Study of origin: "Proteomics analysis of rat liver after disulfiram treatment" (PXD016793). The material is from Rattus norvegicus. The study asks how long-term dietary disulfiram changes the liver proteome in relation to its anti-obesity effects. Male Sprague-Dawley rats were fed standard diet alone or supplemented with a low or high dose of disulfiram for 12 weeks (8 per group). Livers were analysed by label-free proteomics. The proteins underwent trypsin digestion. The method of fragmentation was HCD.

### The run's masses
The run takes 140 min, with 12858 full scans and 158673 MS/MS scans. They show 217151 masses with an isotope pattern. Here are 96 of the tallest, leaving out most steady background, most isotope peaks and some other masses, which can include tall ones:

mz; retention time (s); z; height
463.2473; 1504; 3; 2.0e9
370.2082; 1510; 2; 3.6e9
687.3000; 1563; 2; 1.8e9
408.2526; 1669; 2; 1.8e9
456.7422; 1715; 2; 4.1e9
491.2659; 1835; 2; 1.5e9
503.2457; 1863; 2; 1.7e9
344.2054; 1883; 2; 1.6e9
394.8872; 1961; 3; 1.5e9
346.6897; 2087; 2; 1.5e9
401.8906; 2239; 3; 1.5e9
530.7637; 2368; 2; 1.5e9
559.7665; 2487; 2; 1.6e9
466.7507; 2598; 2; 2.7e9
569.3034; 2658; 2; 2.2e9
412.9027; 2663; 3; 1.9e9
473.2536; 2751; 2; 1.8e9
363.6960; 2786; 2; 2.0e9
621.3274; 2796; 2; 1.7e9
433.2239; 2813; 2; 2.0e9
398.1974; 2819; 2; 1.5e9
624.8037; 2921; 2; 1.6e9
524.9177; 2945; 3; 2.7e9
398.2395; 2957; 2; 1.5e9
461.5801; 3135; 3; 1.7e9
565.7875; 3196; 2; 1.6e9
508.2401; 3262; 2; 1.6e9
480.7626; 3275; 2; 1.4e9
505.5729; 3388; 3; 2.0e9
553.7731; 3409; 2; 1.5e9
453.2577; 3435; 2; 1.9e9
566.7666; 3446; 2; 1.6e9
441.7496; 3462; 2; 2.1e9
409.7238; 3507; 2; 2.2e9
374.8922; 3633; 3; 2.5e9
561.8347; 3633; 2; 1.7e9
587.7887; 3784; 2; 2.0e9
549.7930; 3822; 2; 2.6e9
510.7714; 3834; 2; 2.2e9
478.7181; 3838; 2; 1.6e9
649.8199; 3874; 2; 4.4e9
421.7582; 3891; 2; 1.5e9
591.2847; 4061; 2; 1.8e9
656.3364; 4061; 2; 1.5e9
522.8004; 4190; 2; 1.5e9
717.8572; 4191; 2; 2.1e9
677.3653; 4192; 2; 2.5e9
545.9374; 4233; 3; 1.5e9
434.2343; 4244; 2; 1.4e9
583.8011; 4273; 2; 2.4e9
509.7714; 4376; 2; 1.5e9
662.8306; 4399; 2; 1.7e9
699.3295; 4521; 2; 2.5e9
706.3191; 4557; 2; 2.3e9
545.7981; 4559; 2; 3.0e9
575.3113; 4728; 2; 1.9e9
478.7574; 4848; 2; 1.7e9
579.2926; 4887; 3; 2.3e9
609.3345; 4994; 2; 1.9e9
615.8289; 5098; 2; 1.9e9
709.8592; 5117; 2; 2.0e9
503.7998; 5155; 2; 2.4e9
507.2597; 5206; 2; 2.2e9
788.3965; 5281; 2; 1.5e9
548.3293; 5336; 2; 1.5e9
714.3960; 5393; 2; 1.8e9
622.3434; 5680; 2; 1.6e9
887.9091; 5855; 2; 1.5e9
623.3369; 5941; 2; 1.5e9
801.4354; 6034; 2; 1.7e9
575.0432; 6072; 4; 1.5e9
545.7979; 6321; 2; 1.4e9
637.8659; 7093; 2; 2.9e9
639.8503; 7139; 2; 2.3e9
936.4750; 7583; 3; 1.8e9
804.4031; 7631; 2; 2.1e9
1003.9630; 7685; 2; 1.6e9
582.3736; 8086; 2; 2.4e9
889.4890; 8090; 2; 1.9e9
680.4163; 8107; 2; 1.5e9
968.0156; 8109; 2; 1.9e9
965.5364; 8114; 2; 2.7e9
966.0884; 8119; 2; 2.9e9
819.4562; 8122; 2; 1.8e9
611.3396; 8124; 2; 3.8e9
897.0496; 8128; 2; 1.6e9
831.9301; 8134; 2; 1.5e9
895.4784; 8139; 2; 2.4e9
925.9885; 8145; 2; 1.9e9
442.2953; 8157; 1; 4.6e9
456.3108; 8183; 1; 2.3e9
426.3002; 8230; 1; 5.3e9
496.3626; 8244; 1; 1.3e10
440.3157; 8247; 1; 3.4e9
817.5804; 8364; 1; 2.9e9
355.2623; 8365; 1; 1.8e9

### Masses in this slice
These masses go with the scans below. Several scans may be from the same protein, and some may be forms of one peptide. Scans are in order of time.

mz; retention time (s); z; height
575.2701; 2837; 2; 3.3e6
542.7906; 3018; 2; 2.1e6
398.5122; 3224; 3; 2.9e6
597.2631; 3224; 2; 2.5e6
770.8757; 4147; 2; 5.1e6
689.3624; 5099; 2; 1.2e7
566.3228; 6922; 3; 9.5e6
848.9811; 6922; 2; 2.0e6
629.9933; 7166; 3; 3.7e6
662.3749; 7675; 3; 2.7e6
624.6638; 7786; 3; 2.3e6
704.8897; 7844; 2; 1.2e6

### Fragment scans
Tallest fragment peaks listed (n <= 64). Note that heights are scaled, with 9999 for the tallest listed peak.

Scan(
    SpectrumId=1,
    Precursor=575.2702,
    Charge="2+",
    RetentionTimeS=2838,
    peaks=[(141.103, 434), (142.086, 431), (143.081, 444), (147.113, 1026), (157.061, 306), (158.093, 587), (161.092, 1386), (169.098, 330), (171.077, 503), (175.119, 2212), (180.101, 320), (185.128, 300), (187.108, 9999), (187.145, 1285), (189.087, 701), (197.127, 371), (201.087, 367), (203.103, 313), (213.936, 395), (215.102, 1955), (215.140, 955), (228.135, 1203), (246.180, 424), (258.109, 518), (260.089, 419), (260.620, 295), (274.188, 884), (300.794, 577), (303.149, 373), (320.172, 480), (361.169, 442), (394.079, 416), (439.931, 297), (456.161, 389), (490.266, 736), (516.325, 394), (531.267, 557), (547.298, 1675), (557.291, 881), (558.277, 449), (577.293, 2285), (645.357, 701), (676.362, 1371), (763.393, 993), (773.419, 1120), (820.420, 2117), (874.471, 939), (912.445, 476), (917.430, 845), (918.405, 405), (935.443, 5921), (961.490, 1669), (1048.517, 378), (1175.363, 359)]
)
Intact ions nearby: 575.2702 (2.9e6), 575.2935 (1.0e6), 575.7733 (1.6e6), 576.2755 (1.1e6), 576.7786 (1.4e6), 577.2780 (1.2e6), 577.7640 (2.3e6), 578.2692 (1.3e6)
Peptide call: DVDGSVSSEVR [90%]
Fragment assignments: 187.108 a_2, 935.443 y_9, 577.293 y_5, 175.119 y_1, 820.420 y_8, 215.102 b_2, 676.362 y_6, 763.393 y_7, 274.188 y_2, 917.430 y_9-H2O, 490.266 y_4, 158.093 y_1-NH3, 361.169 int(SVSS), 260.089 int(DGS)

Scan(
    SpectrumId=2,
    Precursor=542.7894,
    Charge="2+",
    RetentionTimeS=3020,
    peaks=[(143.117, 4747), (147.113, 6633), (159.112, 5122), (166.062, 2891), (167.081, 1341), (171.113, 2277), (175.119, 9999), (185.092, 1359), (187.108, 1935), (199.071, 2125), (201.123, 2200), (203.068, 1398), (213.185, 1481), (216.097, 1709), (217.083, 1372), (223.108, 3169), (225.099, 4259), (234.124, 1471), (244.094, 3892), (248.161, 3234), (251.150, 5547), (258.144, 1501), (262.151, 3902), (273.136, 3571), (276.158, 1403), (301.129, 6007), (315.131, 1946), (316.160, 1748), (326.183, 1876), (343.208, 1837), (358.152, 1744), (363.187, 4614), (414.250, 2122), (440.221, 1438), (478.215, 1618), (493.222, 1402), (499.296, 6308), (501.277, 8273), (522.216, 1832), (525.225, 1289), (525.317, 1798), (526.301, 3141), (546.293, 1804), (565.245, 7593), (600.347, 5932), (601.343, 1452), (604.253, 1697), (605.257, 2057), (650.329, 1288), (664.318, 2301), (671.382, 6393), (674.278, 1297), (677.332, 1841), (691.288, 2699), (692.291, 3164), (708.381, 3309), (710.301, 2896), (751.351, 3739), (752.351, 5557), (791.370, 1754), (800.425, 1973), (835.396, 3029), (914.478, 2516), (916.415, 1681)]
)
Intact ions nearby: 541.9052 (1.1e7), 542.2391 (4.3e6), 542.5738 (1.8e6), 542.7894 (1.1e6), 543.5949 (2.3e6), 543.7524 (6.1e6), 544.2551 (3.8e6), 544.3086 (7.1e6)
Peptide call: GINEAVSAPAR [99%]
Fragment assignments: 175.119 y_1, 501.277 y_5, 671.382 y_7, 600.347 y_6, 143.117 a_2, 914.478 y_9, 171.113 b_2, 414.250 y_4, 800.425 y_8, 315.131 int(NEA), 326.183 y_3-NH3, 343.208 y_3, 258.144 int(AVS)
Another precursor seems to contribute: HYGYTSYSVSDSEK (3+), giving 147.113 y_1, 301.129 b_2, 358.152 b_3, 363.187 y_3, 478.215 y_4, 565.245 y_5, 664.318 y_6, 751.351 y_7

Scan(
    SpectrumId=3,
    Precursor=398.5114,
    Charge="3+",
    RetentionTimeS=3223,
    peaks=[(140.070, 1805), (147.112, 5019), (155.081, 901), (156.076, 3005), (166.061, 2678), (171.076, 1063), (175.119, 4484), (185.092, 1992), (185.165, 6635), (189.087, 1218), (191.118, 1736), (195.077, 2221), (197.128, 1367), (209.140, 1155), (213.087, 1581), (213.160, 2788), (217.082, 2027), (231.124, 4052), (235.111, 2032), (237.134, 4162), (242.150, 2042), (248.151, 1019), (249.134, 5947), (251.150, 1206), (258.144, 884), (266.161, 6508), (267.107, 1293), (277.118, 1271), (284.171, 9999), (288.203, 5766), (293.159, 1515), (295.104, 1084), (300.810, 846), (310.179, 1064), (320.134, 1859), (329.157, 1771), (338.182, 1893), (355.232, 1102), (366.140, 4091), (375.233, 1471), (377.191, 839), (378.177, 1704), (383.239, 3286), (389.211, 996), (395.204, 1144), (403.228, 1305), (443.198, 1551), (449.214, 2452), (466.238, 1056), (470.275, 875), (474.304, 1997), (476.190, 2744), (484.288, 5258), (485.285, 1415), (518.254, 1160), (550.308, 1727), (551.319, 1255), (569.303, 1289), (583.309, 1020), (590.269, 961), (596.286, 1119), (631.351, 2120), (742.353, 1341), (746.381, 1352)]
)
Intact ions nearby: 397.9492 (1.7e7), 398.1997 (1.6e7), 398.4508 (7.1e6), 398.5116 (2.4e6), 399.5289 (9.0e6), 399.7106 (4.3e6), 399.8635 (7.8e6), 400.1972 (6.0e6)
Peptide call: DPHYYDDIR [90%]
Fragment assignments: 288.203 y_2, 175.119 y_1, 195.077 b_2-H2O, 185.092 a_2, 213.087 b_2, 403.228 y_3, 518.254 y_4
Another precursor seems to contribute: KHEAFETDFTVHK (4+), giving 147.112 y_1, 266.161 b_2, 284.171 y_2, 383.239 y_3, 395.204 b_3, 466.238 b_4, 484.288 y_4, 631.351 y_5, 742.353 b_6, 746.381 y_6

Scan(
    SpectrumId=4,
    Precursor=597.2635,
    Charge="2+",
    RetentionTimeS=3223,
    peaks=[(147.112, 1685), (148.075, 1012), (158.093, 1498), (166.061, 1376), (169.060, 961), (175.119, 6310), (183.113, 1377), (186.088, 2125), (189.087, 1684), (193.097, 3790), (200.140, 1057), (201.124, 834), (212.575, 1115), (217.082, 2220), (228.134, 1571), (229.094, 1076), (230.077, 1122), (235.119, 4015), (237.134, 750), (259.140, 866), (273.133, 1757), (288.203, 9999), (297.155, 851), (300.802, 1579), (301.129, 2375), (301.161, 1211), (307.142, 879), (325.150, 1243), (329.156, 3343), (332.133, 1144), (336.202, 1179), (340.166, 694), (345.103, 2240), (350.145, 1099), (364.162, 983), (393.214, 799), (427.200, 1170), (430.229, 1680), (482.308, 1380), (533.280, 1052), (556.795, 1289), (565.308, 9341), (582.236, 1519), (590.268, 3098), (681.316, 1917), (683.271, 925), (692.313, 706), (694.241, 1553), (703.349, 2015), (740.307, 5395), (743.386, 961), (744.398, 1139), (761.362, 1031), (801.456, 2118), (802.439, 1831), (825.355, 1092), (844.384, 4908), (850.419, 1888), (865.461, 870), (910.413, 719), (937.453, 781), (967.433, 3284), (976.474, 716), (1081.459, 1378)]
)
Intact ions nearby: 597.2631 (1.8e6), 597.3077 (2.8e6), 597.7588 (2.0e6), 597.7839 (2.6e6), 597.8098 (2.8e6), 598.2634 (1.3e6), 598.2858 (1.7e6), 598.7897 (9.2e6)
Peptide call: DPHYYDDIR [95%]
Fragment assignments: 288.203 y_2, 175.119 y_1, 844.384 y_6, 681.316 y_5, 158.093 y_1-NH3, 332.133 b_3-H2O, 350.145 b_3
Another precursor seems to contribute: LNGGLGTSMGC(+57.02)K (2+), giving 147.112 y_1, 228.134 b_2, 307.142 y_2, 364.162 y_3, 582.236 y_5, 740.307 y_7, 910.413 y_9, 967.433 y_10

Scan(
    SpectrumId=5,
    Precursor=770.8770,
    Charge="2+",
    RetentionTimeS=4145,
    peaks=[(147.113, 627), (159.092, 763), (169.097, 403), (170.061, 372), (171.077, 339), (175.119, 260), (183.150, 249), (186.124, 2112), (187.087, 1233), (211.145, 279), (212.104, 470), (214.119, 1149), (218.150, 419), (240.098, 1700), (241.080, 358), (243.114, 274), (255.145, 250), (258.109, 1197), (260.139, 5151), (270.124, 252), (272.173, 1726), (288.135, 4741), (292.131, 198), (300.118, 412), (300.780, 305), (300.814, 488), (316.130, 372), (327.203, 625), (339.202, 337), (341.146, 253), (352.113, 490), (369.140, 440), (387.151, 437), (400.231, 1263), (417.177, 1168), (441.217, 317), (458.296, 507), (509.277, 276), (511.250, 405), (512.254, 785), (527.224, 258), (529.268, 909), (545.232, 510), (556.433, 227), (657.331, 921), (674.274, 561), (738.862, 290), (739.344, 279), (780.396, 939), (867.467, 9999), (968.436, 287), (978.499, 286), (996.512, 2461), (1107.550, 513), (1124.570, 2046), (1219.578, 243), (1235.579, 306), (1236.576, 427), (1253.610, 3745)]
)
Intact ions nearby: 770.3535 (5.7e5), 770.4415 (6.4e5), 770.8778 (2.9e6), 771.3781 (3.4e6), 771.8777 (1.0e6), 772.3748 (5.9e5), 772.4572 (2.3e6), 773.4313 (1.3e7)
Peptide call: TWEQEPLQEQPR [99%]
Fragment assignments: 867.467 y_7, 260.139 a_2, 288.135 b_2, 1253.610 y_10, 996.512 y_8, 1124.570 y_9, 272.173 y_2, 240.098 int(EQ-H2O), 400.231 y_3, 258.109 int(EQ), 417.177 b_3, 657.331 y_5, 529.268 y_4, 159.092 immonium W, 674.274 b_5, 1107.550 y_9-NH3, 545.232 b_4, 369.140 int(EQE-H2O), 387.151 int(EQE), 1236.576 y_10-NH3, 316.130 int(WE), 339.202 int(PLQ), 978.499 y_8-H2O, 211.145 int(PL), 175.119 y_1, 527.224 b_4-H2O, 270.124 b_2-H2O, 255.145 y_2-NH3, 183.150 int(PL-CO)

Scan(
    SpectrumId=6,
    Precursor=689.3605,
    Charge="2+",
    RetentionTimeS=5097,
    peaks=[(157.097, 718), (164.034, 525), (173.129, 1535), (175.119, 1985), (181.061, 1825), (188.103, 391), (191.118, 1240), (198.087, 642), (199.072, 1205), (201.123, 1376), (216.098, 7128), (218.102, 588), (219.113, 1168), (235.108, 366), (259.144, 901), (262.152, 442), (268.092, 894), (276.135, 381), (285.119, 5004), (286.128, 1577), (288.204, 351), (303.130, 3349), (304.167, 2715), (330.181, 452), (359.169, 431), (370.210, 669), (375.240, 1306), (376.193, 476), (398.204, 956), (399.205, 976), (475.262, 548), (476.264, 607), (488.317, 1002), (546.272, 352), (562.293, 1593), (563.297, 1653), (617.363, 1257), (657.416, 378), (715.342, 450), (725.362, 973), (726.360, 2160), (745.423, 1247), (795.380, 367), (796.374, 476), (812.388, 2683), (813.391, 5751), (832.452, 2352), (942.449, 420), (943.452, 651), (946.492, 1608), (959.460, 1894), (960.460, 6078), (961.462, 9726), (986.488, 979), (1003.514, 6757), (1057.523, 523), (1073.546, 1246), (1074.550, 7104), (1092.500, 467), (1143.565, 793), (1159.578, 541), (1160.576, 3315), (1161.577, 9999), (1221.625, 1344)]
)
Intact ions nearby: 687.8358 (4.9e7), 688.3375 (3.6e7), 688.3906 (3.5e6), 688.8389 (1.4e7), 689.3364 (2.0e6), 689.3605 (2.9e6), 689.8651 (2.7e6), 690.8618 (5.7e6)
Peptide call: GVFAGNSQELSIR [99%]
Fragment assignments: 1074.550 y_10, 1003.514 y_9, 304.167 b_3, 832.452 y_7, 175.119 y_1, 946.492 y_8, 1221.625 y_11, 375.240 y_3, 617.363 y_5, 745.423 y_6, 488.317 y_4, 986.488 y_9-NH3, 157.097 b_2, 1057.523 y_10-NH3, 276.135 int(FAG), 546.272 b_6, 288.204 y_2

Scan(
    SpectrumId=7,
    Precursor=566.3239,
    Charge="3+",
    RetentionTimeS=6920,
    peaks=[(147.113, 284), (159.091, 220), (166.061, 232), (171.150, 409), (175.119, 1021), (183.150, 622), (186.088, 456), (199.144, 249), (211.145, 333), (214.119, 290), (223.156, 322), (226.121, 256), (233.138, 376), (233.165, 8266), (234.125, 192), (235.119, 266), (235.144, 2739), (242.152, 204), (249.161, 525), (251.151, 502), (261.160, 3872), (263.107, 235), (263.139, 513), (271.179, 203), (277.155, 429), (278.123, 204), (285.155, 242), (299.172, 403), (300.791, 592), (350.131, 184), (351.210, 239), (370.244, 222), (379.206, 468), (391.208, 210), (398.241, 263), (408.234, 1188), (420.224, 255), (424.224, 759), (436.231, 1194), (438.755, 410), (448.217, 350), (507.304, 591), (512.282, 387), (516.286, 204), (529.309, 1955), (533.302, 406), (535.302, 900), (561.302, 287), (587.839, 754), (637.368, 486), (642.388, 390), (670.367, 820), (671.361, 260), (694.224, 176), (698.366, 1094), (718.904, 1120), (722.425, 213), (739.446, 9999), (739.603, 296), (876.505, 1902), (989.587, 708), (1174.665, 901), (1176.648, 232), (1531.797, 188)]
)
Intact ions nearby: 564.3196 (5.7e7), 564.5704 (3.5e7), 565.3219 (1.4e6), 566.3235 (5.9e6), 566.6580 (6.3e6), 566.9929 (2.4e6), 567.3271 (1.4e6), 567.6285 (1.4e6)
Peptide call: FLYVGGALHPLPSGLR [99%]
Fragment assignments: 739.446 y_7, 233.165 a_2, 261.160 b_2, 235.144 int(YV-CO), 529.309 y_5, 876.505 y_8, 718.904 y_14²⁺, 175.119 y_1, 1174.665 y_12, 424.224 b_3, 587.839 y_12²⁺, 989.587 y_9, 183.150 int(PL-CO), 249.161 int(LY-CO), 263.139 int(YV), 251.151 int(LH), 637.368 y_13²⁺, 379.206 int(GALH), 186.088 int(GGA), 277.155 int(LY), 438.755 y_8²⁺, 299.172 int(GGAL), 642.388 y_6, 512.282 y_5-NH3, 211.145 int(PL), 223.156 int(LH-CO), 214.119 int(VGG), 235.119 int(HP), 285.155 int(VGGA), 722.425 y_7-NH3, 242.152 int(GAL), 271.179 y_2-NH3

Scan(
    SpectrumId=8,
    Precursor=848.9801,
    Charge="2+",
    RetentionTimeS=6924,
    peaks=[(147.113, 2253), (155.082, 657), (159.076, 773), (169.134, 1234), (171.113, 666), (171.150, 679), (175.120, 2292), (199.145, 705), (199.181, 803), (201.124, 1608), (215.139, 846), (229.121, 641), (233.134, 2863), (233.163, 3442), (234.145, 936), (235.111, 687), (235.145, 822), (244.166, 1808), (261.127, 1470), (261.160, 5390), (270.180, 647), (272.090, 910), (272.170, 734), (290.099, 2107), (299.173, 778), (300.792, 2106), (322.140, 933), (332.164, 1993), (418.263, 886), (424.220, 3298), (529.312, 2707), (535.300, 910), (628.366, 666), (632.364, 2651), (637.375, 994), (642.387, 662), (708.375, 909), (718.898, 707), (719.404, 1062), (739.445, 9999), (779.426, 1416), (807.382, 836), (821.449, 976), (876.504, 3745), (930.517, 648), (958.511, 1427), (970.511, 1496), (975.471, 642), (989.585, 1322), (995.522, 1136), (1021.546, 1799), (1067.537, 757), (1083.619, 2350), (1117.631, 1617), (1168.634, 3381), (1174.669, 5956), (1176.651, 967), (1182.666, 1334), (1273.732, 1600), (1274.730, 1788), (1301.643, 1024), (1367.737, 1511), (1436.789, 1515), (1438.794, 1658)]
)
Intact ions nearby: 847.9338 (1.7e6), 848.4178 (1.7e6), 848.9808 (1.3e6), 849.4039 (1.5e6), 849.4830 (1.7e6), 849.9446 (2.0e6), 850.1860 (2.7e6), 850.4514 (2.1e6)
Same neutral mass as scan 7, at another charge and at about the same time. Shared peaks include scan 7's y_5, y_6, y_7, y_8, y_9, y_12, y_13²⁺ and y_14²⁺.
Peptide call: FLYVGGALHPLPSGLR [99%]
Fragment assignments: 739.445 y_7, 1174.669 y_12, 261.160 b_2, 876.504 y_8, 233.163 a_2, 1168.634 b_11, 424.220 b_3, 529.312 y_5, 175.120 y_1, 1274.730 y_13 iso1, 1117.631 y_11, 1273.732 y_13, 1436.789 y_14, 958.511 b_9, 989.585 y_9, 719.404 y_14²⁺ iso1, 637.375 y_13²⁺, 821.449 b_8, 708.375 b_7, 718.898 y_14²⁺, 171.113 int(GL), 628.366 y_13-H2O²⁺, 642.387 y_6, 930.517 a_9
Another precursor seems to contribute: M(+15.99)IAGQVLDINLAAEPK (2+), giving 147.113 y_1, 244.166 y_2, 261.127 b_2, 332.164 b_3, 970.511 y_9, 1182.666 y_11, 1438.794 y_14

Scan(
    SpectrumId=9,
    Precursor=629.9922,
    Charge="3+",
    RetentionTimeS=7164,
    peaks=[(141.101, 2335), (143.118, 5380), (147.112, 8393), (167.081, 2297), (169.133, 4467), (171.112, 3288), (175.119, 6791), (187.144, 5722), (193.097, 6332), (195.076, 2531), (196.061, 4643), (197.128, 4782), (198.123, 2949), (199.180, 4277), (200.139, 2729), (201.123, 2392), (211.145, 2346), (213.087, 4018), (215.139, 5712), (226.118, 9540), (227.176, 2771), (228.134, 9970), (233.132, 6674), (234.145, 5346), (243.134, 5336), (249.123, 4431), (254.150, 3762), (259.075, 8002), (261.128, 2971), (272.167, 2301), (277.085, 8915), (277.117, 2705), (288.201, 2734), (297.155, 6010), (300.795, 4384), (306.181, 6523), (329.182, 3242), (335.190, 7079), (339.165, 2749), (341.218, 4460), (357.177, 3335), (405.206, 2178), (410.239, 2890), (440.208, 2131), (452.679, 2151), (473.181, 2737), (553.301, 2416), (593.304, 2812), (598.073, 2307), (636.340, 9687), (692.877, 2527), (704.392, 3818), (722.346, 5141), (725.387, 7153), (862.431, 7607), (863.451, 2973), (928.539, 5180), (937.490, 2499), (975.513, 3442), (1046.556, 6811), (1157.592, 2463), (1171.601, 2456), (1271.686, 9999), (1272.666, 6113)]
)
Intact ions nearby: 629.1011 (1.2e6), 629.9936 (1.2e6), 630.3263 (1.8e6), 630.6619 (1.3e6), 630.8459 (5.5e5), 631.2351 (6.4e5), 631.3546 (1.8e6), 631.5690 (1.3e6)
Peptide call: GGLEM(+15.99)LPQALHNYLTSK [99%]
Fragment assignments: 1271.686 y_11, 228.134 b_3, 636.340 y_11²⁺, 147.112 y_1, 862.431 y_7, 725.387 y_6, 335.190 y_3, 1046.556 y_9, 297.155 int(PQA), 234.145 y_2, 975.513 y_8, 357.177 b_4, 329.182 a_4, 410.239 int(LPQA), 339.165 b_4-H2O, 200.139 a_3, 692.877 y_12²⁺, 1157.592 y_10-NH3

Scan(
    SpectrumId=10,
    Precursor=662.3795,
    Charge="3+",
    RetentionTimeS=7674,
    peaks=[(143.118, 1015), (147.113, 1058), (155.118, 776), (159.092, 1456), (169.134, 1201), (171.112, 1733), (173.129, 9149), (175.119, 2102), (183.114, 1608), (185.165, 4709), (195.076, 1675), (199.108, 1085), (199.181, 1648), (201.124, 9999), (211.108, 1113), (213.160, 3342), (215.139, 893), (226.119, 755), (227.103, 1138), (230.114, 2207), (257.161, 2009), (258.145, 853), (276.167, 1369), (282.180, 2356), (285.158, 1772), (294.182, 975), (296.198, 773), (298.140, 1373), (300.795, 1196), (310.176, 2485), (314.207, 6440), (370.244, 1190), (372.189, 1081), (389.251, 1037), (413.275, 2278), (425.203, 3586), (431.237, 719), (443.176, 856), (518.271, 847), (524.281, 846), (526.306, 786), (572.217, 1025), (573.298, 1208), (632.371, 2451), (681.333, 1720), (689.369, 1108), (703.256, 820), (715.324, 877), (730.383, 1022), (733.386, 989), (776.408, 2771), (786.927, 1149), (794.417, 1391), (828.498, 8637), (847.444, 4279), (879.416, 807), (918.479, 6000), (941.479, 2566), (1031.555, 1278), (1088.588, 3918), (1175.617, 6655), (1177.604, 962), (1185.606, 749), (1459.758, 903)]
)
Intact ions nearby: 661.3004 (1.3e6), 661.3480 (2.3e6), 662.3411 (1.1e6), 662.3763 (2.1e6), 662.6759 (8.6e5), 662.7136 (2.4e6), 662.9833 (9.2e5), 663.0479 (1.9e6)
Peptide call: TVIVLGGGISGLAASYHLTR [99%]
Fragment assignments: 201.124 b_2, 173.129 a_2, 1175.617 y_11, 314.207 b_3, 918.479 y_8, 185.165 int(VI-CO), 847.444 y_7, 1088.588 y_10, 213.160 int(VI), 776.408 y_6, 413.275 b_4, 175.119 y_1, 285.158 int(LGGG), 171.112 int(LG), 183.114 b_2-H2O, 276.167 y_2, 1031.555 y_9, 786.927 y_16²⁺, 689.369 y_5, 389.251 y_3, 730.383 y_15²⁺, 143.118 int(LG-CO), 1459.758 y_15, 215.139 int(LT), 258.145 int(GIS), 526.306 y_4, 296.198 b_3-H2O
Another precursor seems to contribute: TQPTDEEMLFIYSHFK (3+), giving 147.113 y_1, 230.114 b_2, 294.182 y_2, 431.237 y_3, 518.271 y_4, 681.333 y_5, 794.417 y_6, 1185.606 y_9

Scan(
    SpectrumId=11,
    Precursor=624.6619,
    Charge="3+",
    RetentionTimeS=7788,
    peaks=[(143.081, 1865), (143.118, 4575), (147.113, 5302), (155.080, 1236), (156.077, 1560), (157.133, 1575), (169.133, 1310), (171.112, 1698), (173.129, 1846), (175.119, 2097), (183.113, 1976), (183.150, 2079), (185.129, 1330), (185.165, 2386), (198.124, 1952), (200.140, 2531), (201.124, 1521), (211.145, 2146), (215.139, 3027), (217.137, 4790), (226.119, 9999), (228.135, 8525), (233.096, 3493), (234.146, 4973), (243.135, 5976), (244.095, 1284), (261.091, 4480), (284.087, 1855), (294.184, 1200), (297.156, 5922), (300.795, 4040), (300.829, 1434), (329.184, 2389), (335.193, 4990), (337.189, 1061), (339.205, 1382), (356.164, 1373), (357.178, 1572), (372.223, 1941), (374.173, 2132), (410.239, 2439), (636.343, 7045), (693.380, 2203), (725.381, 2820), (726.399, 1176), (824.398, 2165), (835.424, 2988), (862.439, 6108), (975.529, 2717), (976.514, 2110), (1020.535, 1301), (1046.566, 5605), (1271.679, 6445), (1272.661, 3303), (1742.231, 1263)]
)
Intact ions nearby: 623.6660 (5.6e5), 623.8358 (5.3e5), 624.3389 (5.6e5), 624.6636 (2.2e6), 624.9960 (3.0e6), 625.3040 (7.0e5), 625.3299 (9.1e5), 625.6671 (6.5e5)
Against scan 9, this peptide measures about 15.99 Da lighter. Shared peaks include scan 9's y_2, y_3, y_6, y_7, y_8, y_9, y_11 and y_11²⁺.
Peptide call: GGLEMLPQALHNYLTSK [99%]
Fragment assignments: 228.135 b_3, 636.343 y_11²⁺, 1271.679 y_11, 862.439 y_7, 297.156 int(PQA), 1046.566 y_9, 147.113 y_1, 335.193 y_3, 234.146 y_2, 725.381 y_6, 975.529 y_8, 200.140 a_3, 410.239 int(LPQA), 329.184 a_4, 374.173 int(LEM), 357.178 b_4, 339.205 int(LPQ), 356.164 int(LEM-H2O)

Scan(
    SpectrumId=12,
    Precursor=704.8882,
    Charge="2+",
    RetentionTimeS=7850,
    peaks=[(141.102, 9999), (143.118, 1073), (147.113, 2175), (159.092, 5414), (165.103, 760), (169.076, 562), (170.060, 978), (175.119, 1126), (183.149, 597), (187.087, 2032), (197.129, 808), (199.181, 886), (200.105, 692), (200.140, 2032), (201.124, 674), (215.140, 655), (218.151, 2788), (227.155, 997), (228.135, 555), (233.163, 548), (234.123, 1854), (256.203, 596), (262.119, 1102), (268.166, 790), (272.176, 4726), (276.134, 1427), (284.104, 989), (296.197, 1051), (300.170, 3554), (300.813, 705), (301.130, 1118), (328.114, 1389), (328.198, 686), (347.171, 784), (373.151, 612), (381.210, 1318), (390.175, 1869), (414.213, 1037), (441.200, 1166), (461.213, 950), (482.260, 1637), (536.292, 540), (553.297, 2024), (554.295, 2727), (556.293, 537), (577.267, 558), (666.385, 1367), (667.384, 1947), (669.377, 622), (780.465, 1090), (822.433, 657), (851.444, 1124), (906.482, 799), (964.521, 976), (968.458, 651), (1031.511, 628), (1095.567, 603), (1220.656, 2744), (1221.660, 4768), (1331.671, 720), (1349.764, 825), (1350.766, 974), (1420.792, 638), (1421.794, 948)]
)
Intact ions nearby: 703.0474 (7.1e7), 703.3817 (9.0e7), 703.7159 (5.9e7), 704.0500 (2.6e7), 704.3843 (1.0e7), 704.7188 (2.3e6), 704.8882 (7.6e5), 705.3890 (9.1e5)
Peptide call: LTVMLGGYWLQK [90%]
Fragment assignments: 159.092 immonium W, 147.113 y_1, 851.444 y_7, 296.197 b_3-H2O, 964.521 y_8, 197.129 b_2-H2O, 215.140 b_2, 1095.567 y_9

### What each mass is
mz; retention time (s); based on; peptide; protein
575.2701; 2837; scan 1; DVDGSVSSEVR; Lsr
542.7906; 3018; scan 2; GINEAVSAPAR; Ccdc50
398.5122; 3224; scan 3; DPHYYDDIR; Lsr
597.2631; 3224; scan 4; DPHYYDDIR; Lsr
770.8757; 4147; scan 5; TWEQEPLQEQPR; Lsr
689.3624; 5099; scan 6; GVFAGNSQELSIR; Ppox
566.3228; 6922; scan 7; FLYVGGALHPLPSGLR; Ppox
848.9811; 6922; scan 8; FLYVGGALHPLPSGLR; Ppox
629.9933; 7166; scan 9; GGLEM(+15.99)LPQALHNYLTSK; Ppox
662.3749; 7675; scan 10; TVIVLGGGISGLAASYHLTR; Ppox
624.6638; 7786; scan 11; GGLEMLPQALHNYLTSK; Ppox
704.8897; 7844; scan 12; LTVMLGGYWLQK; Ppox

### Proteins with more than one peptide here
- Scans 1, 3, 4 and 5: 3 peptides of Lipolysis-stimulated lipoprotein receptor (Lsr, Q9WU74). These scans cover residues 321-331, 413-424 and 491-499 of its 593 residues.
- Scans 6, 7, 8, 9, 10, 11 and 12: 5 peptides of Amine oxidase (Ppox, D3ZVN7). These scans cover residues 4-23, 109-124, 180-192, 242-258 and 376-387 of its 488 residues.